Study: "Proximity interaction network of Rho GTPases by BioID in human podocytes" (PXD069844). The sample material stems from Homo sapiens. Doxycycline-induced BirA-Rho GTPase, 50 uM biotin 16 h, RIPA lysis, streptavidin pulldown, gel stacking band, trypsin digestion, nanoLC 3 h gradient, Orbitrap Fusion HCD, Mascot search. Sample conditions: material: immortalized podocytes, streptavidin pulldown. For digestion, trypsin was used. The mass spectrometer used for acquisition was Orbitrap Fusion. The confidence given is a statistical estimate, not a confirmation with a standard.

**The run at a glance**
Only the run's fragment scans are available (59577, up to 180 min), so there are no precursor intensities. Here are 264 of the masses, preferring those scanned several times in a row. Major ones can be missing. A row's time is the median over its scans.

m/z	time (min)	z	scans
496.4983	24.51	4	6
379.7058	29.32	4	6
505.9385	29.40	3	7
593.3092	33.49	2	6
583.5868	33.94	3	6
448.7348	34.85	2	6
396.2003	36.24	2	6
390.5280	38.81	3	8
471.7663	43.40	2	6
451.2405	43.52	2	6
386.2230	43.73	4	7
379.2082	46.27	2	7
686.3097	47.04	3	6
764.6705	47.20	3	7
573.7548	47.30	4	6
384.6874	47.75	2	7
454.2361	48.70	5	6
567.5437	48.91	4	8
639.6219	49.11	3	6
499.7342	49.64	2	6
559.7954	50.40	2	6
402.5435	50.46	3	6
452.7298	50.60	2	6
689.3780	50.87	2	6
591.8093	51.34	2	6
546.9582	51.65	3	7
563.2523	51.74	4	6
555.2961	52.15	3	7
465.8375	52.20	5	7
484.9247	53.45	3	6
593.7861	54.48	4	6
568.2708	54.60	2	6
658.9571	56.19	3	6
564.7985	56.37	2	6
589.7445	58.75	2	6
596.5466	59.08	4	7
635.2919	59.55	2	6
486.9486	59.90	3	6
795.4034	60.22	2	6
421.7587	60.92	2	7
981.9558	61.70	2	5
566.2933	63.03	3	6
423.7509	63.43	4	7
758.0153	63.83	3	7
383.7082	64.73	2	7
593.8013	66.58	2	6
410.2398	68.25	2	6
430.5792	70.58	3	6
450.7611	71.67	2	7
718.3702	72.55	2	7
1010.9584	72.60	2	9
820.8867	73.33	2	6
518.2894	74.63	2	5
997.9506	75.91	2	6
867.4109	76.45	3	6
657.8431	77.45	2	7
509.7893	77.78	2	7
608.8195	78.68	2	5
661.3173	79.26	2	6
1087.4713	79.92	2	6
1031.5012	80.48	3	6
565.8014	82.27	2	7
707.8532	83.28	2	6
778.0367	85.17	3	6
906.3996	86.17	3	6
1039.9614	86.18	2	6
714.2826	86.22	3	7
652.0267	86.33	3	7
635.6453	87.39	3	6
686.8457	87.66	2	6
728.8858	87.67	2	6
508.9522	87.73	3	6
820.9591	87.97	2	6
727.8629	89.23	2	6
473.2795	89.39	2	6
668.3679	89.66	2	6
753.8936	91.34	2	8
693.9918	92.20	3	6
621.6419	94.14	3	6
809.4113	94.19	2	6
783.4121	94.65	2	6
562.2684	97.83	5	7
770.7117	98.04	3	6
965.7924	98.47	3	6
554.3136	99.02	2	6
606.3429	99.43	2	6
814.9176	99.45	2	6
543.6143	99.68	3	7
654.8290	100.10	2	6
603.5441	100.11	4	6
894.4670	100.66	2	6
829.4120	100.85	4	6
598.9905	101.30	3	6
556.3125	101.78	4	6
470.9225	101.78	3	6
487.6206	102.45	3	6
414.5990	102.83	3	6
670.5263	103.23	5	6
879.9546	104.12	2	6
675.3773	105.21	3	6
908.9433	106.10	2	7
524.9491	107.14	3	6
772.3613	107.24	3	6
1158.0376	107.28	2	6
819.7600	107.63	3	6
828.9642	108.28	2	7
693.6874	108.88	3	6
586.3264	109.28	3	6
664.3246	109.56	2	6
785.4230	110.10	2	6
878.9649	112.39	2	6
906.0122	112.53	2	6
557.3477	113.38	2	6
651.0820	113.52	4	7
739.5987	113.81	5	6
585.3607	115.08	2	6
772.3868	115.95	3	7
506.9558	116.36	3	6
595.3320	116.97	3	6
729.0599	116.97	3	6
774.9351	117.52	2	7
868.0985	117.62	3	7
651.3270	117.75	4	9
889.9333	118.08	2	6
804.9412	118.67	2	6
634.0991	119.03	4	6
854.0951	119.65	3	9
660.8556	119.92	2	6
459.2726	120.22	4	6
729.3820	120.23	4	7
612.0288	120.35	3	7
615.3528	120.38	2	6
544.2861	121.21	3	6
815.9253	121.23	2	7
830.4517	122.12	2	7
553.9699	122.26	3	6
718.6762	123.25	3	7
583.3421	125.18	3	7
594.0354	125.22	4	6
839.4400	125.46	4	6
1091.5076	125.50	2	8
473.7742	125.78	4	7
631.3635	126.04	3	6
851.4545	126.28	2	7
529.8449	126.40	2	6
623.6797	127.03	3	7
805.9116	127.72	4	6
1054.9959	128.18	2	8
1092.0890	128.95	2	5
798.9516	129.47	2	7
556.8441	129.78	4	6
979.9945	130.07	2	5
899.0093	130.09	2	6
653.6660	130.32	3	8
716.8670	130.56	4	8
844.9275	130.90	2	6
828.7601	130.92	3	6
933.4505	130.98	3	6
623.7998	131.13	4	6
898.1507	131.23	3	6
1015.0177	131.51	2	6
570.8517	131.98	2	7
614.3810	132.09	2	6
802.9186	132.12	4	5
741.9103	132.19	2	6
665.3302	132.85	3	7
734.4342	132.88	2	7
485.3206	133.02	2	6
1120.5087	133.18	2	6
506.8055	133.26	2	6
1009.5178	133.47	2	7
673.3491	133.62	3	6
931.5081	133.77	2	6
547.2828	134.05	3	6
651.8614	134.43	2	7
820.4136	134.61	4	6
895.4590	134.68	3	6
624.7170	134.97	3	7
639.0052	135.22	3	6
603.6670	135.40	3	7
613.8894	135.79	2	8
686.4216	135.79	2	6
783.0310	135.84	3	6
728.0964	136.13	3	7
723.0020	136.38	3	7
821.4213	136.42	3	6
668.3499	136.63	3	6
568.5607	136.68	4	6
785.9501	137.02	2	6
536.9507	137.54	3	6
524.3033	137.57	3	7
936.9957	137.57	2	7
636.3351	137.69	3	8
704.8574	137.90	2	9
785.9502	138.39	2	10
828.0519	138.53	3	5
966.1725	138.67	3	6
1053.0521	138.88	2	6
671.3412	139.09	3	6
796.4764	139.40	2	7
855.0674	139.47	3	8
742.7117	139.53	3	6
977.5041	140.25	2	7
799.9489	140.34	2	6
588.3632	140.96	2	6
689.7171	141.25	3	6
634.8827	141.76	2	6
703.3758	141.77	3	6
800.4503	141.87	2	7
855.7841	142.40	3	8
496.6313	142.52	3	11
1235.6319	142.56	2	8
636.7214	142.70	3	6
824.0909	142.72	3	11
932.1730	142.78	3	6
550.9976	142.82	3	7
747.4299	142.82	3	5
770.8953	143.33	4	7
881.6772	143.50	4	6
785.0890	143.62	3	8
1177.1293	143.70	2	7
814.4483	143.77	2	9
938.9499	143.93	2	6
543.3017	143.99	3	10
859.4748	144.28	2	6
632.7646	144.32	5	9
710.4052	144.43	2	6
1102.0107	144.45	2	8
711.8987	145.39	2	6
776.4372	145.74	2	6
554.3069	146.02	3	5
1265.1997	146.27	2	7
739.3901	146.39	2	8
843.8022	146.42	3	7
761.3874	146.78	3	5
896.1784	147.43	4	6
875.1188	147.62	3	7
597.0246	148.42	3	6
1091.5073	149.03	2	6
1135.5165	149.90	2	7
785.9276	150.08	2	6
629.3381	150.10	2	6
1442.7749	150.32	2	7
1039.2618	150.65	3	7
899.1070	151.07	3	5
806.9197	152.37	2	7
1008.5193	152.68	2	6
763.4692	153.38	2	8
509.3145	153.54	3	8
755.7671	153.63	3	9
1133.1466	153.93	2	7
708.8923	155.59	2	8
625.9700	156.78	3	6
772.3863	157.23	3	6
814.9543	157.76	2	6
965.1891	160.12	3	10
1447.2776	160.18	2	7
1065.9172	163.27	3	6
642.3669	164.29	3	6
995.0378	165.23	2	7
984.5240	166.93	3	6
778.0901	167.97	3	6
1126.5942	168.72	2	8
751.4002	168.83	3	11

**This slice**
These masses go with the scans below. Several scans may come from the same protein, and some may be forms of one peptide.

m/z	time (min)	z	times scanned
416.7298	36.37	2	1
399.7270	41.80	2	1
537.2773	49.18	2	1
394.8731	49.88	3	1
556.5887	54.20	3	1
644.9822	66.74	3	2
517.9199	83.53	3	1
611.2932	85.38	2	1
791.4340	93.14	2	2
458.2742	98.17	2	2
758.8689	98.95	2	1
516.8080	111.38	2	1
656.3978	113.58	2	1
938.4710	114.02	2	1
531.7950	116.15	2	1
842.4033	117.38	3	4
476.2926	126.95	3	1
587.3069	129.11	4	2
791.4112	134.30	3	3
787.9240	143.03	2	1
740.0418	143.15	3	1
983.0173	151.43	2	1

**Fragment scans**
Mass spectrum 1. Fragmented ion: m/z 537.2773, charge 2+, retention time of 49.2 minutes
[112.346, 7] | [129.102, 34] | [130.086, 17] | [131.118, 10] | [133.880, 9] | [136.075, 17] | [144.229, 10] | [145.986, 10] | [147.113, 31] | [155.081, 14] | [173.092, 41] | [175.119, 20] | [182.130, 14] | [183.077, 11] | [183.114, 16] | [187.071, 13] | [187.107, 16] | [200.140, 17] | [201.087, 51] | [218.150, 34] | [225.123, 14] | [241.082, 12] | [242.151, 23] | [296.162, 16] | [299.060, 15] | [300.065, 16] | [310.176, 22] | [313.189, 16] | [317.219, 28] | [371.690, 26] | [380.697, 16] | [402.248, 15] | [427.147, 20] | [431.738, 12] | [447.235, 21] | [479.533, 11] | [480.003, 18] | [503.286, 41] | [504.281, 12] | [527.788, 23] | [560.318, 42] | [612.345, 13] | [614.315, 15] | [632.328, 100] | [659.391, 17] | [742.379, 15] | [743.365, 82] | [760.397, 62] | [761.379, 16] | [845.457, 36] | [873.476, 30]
Rank 1: EALQEADVAK
Match confidence: near certain, 99%
Lower-ranked matches: n/a
Annotation: 632.328 y6 | 743.365 y7-NH3 | 760.397 y7 | 201.087 b2 | 173.092 a2 | 503.286 y5 | 129.102 y1-H2O | 218.150 y2 | 147.113 y1 | 873.476 y8 | 317.219 y3 | 371.690 y7-H2O²⁺ | 242.151 internal LQ | 200.140 y2-H2O | 130.086 y1-NH3 | 296.162 b3-H2O | 313.189 internal ALQ | 380.697 y7²⁺ | 742.379 y7-H2O | 614.315 y6-H2O | 187.071 internal AD | 183.077 b2-H2O

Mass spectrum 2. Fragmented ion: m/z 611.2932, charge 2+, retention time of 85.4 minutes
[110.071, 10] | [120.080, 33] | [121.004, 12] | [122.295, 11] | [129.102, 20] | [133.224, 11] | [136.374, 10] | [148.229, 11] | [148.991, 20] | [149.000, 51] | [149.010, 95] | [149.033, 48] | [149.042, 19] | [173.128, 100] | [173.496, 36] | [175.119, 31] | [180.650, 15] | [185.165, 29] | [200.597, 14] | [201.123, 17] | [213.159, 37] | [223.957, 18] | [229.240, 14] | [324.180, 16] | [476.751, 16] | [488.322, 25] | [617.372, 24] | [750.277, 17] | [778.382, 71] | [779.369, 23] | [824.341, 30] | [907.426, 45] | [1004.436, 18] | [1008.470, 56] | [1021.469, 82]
Rank 1: SLNEC(+58.01)ESLLR
Match confidence: near certain, 99%
Lower-ranked matches: n/a
Annotation: 173.128 a2 | 1021.469 y8 | 778.382 y6 | 907.426 y7 | 175.119 y1 | 488.322 y4 | 617.372 y5 | 1004.436 y8-NH3 | 201.123 b2

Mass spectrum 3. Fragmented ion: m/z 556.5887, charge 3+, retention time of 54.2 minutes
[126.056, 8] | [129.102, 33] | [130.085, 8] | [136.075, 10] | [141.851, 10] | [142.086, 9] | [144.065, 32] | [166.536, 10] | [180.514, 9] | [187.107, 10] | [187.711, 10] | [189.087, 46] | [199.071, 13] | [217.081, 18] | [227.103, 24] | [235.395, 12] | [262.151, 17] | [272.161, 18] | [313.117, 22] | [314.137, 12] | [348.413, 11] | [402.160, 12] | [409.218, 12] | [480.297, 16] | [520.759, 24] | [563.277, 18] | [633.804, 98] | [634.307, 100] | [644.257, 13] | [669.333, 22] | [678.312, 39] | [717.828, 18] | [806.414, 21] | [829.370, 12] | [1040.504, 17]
Rank 1: DTNAPESFKDTAESR
Match confidence: near certain, 99%
Lower-ranked matches: n/a
Annotation: 634.307 y11²⁺+i | 633.804 y11²⁺ | 189.087 a2 | 678.312 y6 | 520.759 y9²⁺ | 227.103 internal PE | 669.333 y12²⁺ | 313.117 b3-H2O | 806.414 y7 | 717.828 y13-NH3²⁺ | 563.277 y5 | 217.081 b2 | 1040.504 y9 | 262.151 y2 | 199.071 b2-H2O | 402.160 b4 | 314.137 internal PES

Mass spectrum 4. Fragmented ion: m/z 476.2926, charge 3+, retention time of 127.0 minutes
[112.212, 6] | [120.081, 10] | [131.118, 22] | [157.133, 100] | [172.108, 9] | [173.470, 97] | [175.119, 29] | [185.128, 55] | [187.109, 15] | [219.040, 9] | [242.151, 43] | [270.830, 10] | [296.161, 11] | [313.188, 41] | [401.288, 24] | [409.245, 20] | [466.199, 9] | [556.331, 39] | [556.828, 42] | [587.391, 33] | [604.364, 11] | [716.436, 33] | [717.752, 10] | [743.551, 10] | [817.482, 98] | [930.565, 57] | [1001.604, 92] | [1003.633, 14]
Rank 1: LALQALTEK(+58.01)LLR
Match confidence: likely, 75%
Lower-ranked matches: n/a
Annotation: 157.133 a2 | 817.482 y6 | 1001.604 y8 | 930.565 y7 | 185.128 b2 | 242.151 internal LQ | 556.828 y9-NH3²⁺ | 313.188 internal ALQ | 556.331 y9-H2O²⁺ | 587.391 y4 | 716.436 y5 | 175.119 y1 | 401.288 y3 | 409.245 y6²⁺

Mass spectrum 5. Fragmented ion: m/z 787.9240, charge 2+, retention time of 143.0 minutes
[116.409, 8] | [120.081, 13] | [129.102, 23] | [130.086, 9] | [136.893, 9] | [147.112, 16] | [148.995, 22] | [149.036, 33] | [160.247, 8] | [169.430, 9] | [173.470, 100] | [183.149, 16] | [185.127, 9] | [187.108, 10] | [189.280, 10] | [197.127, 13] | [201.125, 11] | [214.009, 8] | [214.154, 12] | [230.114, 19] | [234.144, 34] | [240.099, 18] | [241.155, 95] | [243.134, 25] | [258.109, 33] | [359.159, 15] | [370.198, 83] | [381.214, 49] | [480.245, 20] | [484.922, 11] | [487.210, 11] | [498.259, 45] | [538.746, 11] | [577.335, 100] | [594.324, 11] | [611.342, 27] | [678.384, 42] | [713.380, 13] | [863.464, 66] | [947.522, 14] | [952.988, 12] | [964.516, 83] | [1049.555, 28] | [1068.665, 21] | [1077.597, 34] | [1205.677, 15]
Rank 1: (+27.99)-VLEQLTGQTPVFSK
Match confidence: very likely, 85%
Lower-ranked matches: n/a
Annotation: 577.335 y5 | 241.155 b2 | 370.198 b3 | 964.516 y9 | 863.464 y8 | 381.214 y3 | 498.259 b4 | 678.384 y6 | 234.144 y2 | 1077.597 y10 | 258.109 internal EQ | 611.342 b5 | 243.134 internal LE | 129.102 y1-H2O | 480.245 b4-H2O | 230.114 internal QT | 240.099 internal EQ-H2O | 147.112 y1 | 197.127 internal PV | 120.081 immonium F | 130.086 y1-NH3

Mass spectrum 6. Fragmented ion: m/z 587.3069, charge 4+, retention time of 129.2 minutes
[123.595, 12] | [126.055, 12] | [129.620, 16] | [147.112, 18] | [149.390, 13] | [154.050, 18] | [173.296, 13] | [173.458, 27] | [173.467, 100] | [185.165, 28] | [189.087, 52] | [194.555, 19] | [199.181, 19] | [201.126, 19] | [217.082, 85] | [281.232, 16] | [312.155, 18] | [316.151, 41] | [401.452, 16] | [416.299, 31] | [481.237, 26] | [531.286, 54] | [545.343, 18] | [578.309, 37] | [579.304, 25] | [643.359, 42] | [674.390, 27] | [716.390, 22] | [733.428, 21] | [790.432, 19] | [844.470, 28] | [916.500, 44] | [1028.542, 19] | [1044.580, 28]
Rank 1: SEVLSESSELLQQELEELRK
Match confidence: very likely, 90%
Lower-ranked matches: n/a
Annotation: 217.082 b2 | 189.087 a2 | 916.500 y7 | 643.359 y10²⁺ | 316.151 b3 | 578.309 y9-NH3²⁺ | 416.299 y3 | 1044.580 y8 | 674.390 y5 | 545.343 y4 | 147.112 y1

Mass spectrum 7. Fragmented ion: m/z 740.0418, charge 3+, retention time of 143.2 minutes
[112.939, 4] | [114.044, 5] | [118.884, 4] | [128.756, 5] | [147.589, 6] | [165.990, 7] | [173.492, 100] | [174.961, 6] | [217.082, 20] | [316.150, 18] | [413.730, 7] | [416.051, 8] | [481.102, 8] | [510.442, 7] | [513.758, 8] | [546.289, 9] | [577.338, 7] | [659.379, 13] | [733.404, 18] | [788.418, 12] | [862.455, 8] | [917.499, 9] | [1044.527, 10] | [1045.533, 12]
Relative to scan 6, the neutral mass is about 128.09 Da lighter. The peaks in common include scan 6's b2 and b3. Shifted by that mass: scan 6's y5 to 546.289 (y4 here), y7 to 788.418 (y6 here).
Rank 1: SEVLSESSELLQQELEELR
Match confidence: very likely, 90%
Lower-ranked matches: n/a
Annotation: 217.082 b2 | 316.150 b3 | 659.379 y5 | 788.418 y6 | 1045.533 y8+i | 1044.527 y8 | 546.289 y4 | 513.758 y8-H2O²⁺

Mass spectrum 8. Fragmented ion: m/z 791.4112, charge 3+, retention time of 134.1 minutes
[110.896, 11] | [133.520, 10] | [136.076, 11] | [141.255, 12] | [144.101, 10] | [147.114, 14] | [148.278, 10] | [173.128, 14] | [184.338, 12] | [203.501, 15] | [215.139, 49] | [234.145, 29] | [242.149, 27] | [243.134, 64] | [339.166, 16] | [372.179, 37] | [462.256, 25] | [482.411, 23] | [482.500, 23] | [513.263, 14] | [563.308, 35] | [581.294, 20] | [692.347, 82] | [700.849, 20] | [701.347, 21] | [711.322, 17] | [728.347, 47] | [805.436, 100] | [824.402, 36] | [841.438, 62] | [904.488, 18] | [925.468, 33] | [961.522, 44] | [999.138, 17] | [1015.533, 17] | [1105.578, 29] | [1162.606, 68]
Rank 1: IEELENLLQQGGSGVIETDLSK
Match confidence: near certain, 99%
Lower-ranked matches: n/a
Annotation: 805.436 y7 | 692.347 y6 | 1162.606 y12 | 243.134 b2 | 841.438 b7 | 215.139 a2 | 728.347 b6 | 961.522 y9 | 372.179 b3 | 824.402 b7-NH3 | 563.308 y5 | 234.145 y2 | 1105.578 y11 | 242.149 internal LQ | 462.256 y4 | 701.347 y14-NH3²⁺ | 700.849 y14-H2O²⁺ | 904.488 y8 | 711.322 b6-NH3 | 147.114 y1

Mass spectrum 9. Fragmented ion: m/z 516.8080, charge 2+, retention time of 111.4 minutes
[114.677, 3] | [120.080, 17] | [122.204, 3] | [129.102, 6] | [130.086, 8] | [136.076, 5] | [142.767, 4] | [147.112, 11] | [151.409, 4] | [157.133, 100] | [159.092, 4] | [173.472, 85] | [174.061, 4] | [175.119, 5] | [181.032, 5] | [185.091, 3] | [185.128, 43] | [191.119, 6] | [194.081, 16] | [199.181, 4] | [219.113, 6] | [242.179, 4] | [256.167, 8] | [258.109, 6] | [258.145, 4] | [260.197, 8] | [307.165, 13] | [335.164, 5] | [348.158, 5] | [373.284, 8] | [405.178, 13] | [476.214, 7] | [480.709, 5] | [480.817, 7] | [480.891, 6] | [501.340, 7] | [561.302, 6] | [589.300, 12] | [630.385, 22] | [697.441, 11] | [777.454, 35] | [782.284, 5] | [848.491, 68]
Rank 1: ALAFEQLLK
Match confidence: near certain, 98%
Lower-ranked matches: n/a
Annotation: 157.133 a2 | 848.491 y7 | 185.128 b2 | 777.454 y6 | 630.385 y5 | 120.080 immonium F | 405.178 internal FEQ | 147.112 y1 | 256.167 b3 | 130.086 y1-NH3 | 260.197 y2 | 373.284 y3 | 501.340 y4 | 476.214 internal AFEQ | 258.109 internal EQ | 191.119 internal AF-CO | 129.102 y1-H2O | 219.113 internal AF | 348.158 internal AFE

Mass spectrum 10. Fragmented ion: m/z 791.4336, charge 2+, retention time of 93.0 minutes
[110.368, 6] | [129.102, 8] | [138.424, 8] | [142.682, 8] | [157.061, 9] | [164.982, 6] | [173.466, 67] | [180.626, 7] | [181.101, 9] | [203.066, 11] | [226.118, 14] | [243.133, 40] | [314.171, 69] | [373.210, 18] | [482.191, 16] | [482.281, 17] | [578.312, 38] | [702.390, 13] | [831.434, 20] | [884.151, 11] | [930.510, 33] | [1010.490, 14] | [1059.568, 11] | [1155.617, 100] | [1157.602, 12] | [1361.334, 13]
Rank 1: LEALPQVESQVAAAR
Match confidence: very likely, 90%
Lower-ranked matches: n/a
Annotation: 1155.617 y11 | 314.171 b3 | 243.133 b2 | 578.312 y11²⁺ | 930.510 y9 | 831.434 y8 | 226.118 internal PQ | 702.390 y7

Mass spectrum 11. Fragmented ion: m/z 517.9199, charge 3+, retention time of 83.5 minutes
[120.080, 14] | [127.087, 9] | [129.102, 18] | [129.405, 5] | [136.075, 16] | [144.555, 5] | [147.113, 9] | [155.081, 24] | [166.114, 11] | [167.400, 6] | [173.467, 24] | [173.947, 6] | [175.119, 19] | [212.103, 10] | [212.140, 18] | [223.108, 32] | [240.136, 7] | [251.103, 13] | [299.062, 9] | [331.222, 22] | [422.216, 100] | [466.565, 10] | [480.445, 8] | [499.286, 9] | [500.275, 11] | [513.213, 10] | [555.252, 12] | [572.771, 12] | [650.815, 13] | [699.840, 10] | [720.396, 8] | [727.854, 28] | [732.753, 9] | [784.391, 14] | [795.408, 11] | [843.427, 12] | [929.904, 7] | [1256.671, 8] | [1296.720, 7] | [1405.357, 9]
Rank 1: PGPGVWDPNWDRR
Match confidence: near certain, 99%
Lower-ranked matches: n/a
Annotation: 422.216 y6²⁺ | 727.854 y12²⁺ | 155.081 b2 | 331.222 y2 | 175.119 y1 | 650.815 y10²⁺ | 843.427 y6 | 572.771 y8²⁺ | 166.114 y2²⁺ | 466.565 y11³⁺ | 513.213 internal WDPN | 212.103 internal PN | 127.087 a2

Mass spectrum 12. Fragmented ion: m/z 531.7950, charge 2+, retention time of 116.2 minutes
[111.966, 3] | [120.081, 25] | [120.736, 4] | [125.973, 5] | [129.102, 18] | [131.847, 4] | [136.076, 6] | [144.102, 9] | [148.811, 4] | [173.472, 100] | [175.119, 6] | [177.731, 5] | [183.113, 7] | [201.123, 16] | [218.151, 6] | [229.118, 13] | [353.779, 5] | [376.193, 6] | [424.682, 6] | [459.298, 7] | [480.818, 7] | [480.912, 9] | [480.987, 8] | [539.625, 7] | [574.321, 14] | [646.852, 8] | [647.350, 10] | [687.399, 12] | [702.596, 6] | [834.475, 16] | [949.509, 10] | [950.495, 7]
Rank 1: LDFLDQLAK
Match confidence: near certain, 99%
Lower-ranked matches: n/a
Annotation: 120.081 immonium F | 129.102 y1-H2O | 834.475 y7 | 201.123 a2 | 574.321 y5 | 229.118 b2 | 687.399 y6 | 949.509 y8 | 459.298 y4 | 376.193 b3 | 218.151 y2

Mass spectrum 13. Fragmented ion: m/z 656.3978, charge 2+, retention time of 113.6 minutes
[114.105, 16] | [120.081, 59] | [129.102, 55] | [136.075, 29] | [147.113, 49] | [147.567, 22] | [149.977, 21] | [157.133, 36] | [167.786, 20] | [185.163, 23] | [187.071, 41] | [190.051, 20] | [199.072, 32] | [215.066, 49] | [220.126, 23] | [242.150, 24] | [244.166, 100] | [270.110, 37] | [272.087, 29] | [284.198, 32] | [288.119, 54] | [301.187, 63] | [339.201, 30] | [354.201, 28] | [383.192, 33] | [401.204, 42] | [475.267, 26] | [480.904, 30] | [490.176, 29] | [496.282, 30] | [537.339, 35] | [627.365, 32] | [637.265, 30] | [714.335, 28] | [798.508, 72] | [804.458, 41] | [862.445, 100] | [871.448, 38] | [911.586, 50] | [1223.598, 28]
Rank 1: ESALILLQTVPK
Match confidence: near certain, 99%
Lower-ranked matches: n/a
Annotation: 244.166 y2 | 798.508 y7 | 129.102 y1-H2O | 288.119 b3 | 911.586 y8 | 147.113 y1 | 401.204 b4 | 270.110 b3-H2O | 383.192 b4-H2O | 199.072 b2-H2O | 627.365 b6 | 496.282 b5-H2O

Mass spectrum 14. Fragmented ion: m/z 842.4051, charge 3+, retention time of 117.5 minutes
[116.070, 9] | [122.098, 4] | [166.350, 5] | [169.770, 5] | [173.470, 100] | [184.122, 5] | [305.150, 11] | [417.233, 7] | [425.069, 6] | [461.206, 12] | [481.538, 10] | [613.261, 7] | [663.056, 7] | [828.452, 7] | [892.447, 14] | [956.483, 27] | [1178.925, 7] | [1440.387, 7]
Rank 1: unknown

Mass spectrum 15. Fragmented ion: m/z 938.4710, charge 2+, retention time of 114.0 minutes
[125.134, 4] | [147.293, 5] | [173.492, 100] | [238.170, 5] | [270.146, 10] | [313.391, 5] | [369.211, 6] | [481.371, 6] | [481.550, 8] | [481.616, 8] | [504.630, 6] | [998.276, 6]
Rank 1: TPAVSISC(+58.01)LELSNNLEK
Match confidence: toss-up, 60%
Lower-ranked matches: n/a
Annotation: 270.146 b3 | 369.211 b4

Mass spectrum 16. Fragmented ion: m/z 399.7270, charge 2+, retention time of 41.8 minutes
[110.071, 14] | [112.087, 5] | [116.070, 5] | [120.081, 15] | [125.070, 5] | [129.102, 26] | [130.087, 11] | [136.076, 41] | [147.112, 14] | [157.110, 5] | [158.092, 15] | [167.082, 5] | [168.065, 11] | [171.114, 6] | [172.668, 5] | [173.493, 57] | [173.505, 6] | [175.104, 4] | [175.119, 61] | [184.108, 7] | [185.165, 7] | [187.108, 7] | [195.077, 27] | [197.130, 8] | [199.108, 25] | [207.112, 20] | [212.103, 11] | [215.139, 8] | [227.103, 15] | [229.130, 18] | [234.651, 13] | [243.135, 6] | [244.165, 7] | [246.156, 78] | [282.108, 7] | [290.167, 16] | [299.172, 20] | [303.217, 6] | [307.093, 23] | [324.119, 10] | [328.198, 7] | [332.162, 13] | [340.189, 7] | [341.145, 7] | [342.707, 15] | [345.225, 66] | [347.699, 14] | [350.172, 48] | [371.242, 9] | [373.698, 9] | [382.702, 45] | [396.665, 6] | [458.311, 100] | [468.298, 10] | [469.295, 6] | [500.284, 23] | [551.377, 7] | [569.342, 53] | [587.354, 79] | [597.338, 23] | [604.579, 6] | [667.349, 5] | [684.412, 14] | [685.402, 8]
Rank 1: NPELVAR
Match confidence: very likely, 95%
Lower-ranked matches: n/a
Annotation: 458.311 y4 | 587.354 y5 | 246.156 y2 | 345.225 y3 | 175.119 y1 | 569.342 y5-H2O | 195.077 b2-NH3 | 199.108 internal PE-CO | 229.130 y2-NH3 | 227.103 internal PE | 158.092 y1-NH3 | 342.707 y6²⁺ | 684.412 y6 | 212.103 b2 | 324.119 b3-NH3 | 215.139 internal EL-CO | 341.145 b3 | 328.198 y3-NH3 | 340.189 internal PEL | 184.108 a2 | 243.135 internal EL | 171.114 internal VA | 157.110 y1-H2O | 112.087 immonium R-NH3

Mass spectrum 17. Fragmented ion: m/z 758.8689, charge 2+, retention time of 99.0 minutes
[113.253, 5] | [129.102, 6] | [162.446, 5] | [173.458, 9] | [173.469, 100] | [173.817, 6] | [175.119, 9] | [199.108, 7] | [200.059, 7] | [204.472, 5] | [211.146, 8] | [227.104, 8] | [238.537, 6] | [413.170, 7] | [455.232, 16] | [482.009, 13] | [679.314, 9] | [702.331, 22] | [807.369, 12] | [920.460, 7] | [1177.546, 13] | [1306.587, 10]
Rank 1: LPEGEALQC(+58.01)LTER
Match confidence: near certain, 99%
Lower-ranked matches: n/a
Annotation: 702.331 y12²⁺ | 1177.546 y10 | 807.369 y6 | 1306.587 y11 | 679.314 y5 | 175.119 y1 | 211.146 b2 | 413.170 internal PEGE | 920.460 y7

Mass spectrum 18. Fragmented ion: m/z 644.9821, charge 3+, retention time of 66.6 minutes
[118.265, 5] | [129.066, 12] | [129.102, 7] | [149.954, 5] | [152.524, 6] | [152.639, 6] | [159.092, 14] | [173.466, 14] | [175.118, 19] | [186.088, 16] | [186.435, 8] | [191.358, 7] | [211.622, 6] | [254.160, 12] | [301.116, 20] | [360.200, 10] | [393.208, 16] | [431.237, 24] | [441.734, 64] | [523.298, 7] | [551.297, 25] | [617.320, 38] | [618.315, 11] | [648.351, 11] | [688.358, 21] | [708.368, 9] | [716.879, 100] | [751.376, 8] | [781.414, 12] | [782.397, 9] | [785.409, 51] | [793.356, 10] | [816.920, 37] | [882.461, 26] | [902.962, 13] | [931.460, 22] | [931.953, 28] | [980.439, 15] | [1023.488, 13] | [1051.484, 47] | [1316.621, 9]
Rank 1: AGGDAEPRPAEPPAWAGGAR
Match confidence: near certain, 99%
Lower-ranked matches: n/a
Annotation: 716.879 y14²⁺ | 441.734 y9²⁺ | 785.409 y8 | 1051.484 b11 | 617.320 y6 | 816.920 y16²⁺ | 931.953 y19²⁺+i | 882.461 y9 | 551.297 internal PRPAE | 431.237 y5 | 931.460 y19²⁺ | 688.358 y7 | 301.116 b4 | 175.118 y1 | 393.208 y8²⁺ | 186.088 b3 | 159.092 immonium W | 1023.488 a11 | 129.066 b2 | 254.160 internal PR | 648.351 internal PRPAEP | 360.200 y4 | 708.368 y14-NH3²⁺ | 1316.621 b14

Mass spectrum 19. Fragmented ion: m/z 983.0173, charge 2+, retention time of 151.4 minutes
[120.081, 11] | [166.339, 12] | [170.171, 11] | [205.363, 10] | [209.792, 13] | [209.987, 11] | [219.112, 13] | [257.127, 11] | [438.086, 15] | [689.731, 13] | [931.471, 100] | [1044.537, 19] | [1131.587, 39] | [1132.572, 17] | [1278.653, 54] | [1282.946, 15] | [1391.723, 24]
Rank 1: AFVQQLFSLPC(+58.01)VISQAR
Match confidence: very likely, 90%
Lower-ranked matches: n/a
Annotation: 931.471 y8 | 1278.653 y11 | 1131.587 y10 | 1391.723 b12 | 1044.537 y9 | 219.112 b2 | 120.081 immonium F | 257.127 internal QQ

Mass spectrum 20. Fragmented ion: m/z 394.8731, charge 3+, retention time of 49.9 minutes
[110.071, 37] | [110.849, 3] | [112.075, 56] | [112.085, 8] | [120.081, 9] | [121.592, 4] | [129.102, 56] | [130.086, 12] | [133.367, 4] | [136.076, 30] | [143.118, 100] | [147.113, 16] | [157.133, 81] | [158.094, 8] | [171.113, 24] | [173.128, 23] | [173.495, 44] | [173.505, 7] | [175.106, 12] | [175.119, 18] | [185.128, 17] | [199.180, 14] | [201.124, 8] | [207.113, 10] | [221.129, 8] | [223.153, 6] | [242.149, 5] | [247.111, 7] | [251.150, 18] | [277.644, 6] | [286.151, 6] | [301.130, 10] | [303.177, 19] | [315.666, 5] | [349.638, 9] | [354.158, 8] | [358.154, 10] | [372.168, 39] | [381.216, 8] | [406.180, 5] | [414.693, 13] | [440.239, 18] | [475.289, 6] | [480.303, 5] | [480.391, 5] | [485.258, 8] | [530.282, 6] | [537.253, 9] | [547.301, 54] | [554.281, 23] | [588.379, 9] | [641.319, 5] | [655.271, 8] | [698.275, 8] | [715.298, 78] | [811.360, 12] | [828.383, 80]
Rank 1: AVAILC(+58.01)NHQR
Match confidence: near certain, 99%
Lower-ranked matches: n/a
Annotation: 143.118 a2 | 157.133 internal AI-CO | 828.383 y6 | 715.298 y5 | 110.071 immonium H | 171.113 b2 | 554.281 y4 | 303.177 y2 | 440.239 y3 | 175.119 y1 | 185.128 internal AI | 414.693 y6²⁺ | 811.360 y6-NH3 | 358.154 y5²⁺ | 537.253 y4-NH3 | 349.638 y5-NH3²⁺ | 698.275 y5-NH3 | 158.094 y1-NH3 | 286.151 y2-NH3 | 277.644 y4²⁺ | 406.180 y6-NH3²⁺ | 242.149 b3

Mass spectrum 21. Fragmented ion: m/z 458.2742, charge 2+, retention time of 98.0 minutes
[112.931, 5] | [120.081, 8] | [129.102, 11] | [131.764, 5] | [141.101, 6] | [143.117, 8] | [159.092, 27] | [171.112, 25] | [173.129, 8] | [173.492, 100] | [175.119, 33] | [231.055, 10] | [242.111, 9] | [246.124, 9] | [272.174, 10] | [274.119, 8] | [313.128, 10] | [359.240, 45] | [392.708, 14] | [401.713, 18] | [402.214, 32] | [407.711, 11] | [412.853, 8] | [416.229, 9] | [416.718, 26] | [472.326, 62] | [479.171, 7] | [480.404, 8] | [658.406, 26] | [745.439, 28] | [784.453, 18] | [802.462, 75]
Rank 1: LGSWLAIR
Match confidence: near certain, 99%
Lower-ranked matches: n/a
Annotation: 802.462 y7 | 472.326 y4 | 359.240 y3 | 175.119 y1 | 745.439 y6 | 159.092 immonium W | 658.406 y5 | 171.112 b2 | 784.453 y7-H2O | 246.124 internal SW-CO | 274.119 internal SW | 143.117 a2

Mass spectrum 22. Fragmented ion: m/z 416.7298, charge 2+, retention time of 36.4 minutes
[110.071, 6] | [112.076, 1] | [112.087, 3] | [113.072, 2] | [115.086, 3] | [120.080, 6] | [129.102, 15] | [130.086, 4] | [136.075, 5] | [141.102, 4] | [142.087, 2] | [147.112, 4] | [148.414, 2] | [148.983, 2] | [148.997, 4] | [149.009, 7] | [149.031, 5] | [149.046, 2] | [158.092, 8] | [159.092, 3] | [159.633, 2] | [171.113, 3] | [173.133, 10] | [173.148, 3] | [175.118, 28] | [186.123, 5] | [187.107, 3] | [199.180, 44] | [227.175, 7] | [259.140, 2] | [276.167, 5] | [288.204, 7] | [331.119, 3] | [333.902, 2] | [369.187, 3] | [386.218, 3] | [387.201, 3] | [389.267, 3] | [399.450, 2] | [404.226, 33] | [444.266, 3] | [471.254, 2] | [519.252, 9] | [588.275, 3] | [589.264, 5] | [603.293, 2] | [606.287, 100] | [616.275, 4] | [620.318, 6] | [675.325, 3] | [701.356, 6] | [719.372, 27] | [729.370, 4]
Rank 1: LLSDQTR
Match confidence: near certain, 99%
Lower-ranked matches: n/a
Annotation: 606.287 y5 | 199.180 a2 | 404.226 y3 | 175.118 y1 | 719.372 y6 | 519.252 y4 | 158.092 y1-NH3 | 227.175 b2 | 701.356 y6-H2O | 276.167 y2 | 589.264 y5-NH3 | 387.201 y3-NH3 | 386.218 y3-H2O | 588.275 y5-H2O | 112.087 immonium R-NH3 | 259.140 y2-NH3

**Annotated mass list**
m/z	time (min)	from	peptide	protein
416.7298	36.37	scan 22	LLSDQTR	DLG5
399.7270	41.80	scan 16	NPELVAR	VMA12 (or a close relative)
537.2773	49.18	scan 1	EALQEADVAK	DLG5
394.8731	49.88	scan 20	AVAILC(+58.01)NHQR	TOP1
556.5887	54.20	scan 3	DTNAPESFKDTAESR	TRIP11
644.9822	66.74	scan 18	AGGDAEPRPAEPPAWAGGAR	PGAM5
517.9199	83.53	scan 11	PGPGVWDPNWDRR	PGAM5
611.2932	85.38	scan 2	SLNEC(+58.01)ESLLR	DLG5
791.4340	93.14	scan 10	LEALPQVESQVAAAR	KDM5A
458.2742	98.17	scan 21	LGSWLAIR	TJP1
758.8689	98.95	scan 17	LPEGEALQC(+58.01)LTER	KDM5A (or a close relative)
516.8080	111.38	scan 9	ALAFEQLLK	TRIP11 (or a close relative)
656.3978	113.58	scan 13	ESALILLQTVPK	SLC30A1
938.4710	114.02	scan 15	TPAVSISC(+58.01)LELSNNLEK (uncertain)	SLC30A1, if the peptide is right
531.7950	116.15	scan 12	LDFLDQLAK	KDM5A
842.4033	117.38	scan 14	unlabelled	-
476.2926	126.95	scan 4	LALQALTEK(+58.01)LLR (uncertain)	CKAP4, if the peptide is right
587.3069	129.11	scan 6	SEVLSESSELLQQELEELRK	TRIP11
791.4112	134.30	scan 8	IEELENLLQQGGSGVIETDLSK	TRIP11
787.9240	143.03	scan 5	(+27.99)-VLEQLTGQTPVFSK	RPL11
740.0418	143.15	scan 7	SEVLSESSELLQQELEELR	TRIP11
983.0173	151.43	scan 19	AFVQQLFSLPC(+58.01)VISQAR	KDM5A

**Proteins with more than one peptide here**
- Scans 1, 2 and 22: 3 peptides of Disks large homolog 5 (DLG5, Q8TDM6). These scans cover residues 233-239, 511-520 and 773-782 of its 1919 residues.
- Scans 3, 6, 7, 8 and 9: 5 peptides of Thyroid receptor-interacting protein 11 (TRIP11, Q15643). These scans cover residues 265-286, 1335-1354, 1507-1515 and 1898-1912 of its 1979 residues. 1 of the peptides could also come from a close relative.
- Scans 10, 12, 17 and 19: 4 peptides of Lysine-specific demethylase 5A (KDM5A, P29375). These scans cover residues 88-96, 828-844, 1037-1051 and 1240-1252 of its 1690 residues. 1 of the peptides could also come from a close relative.
- Scans 11 and 18: 2 peptides of Serine/threonine-protein phosphatase PGAM5, mitochondrial (PGAM5, Q96HS1). These scans cover residues 33-65 of its 289 residues.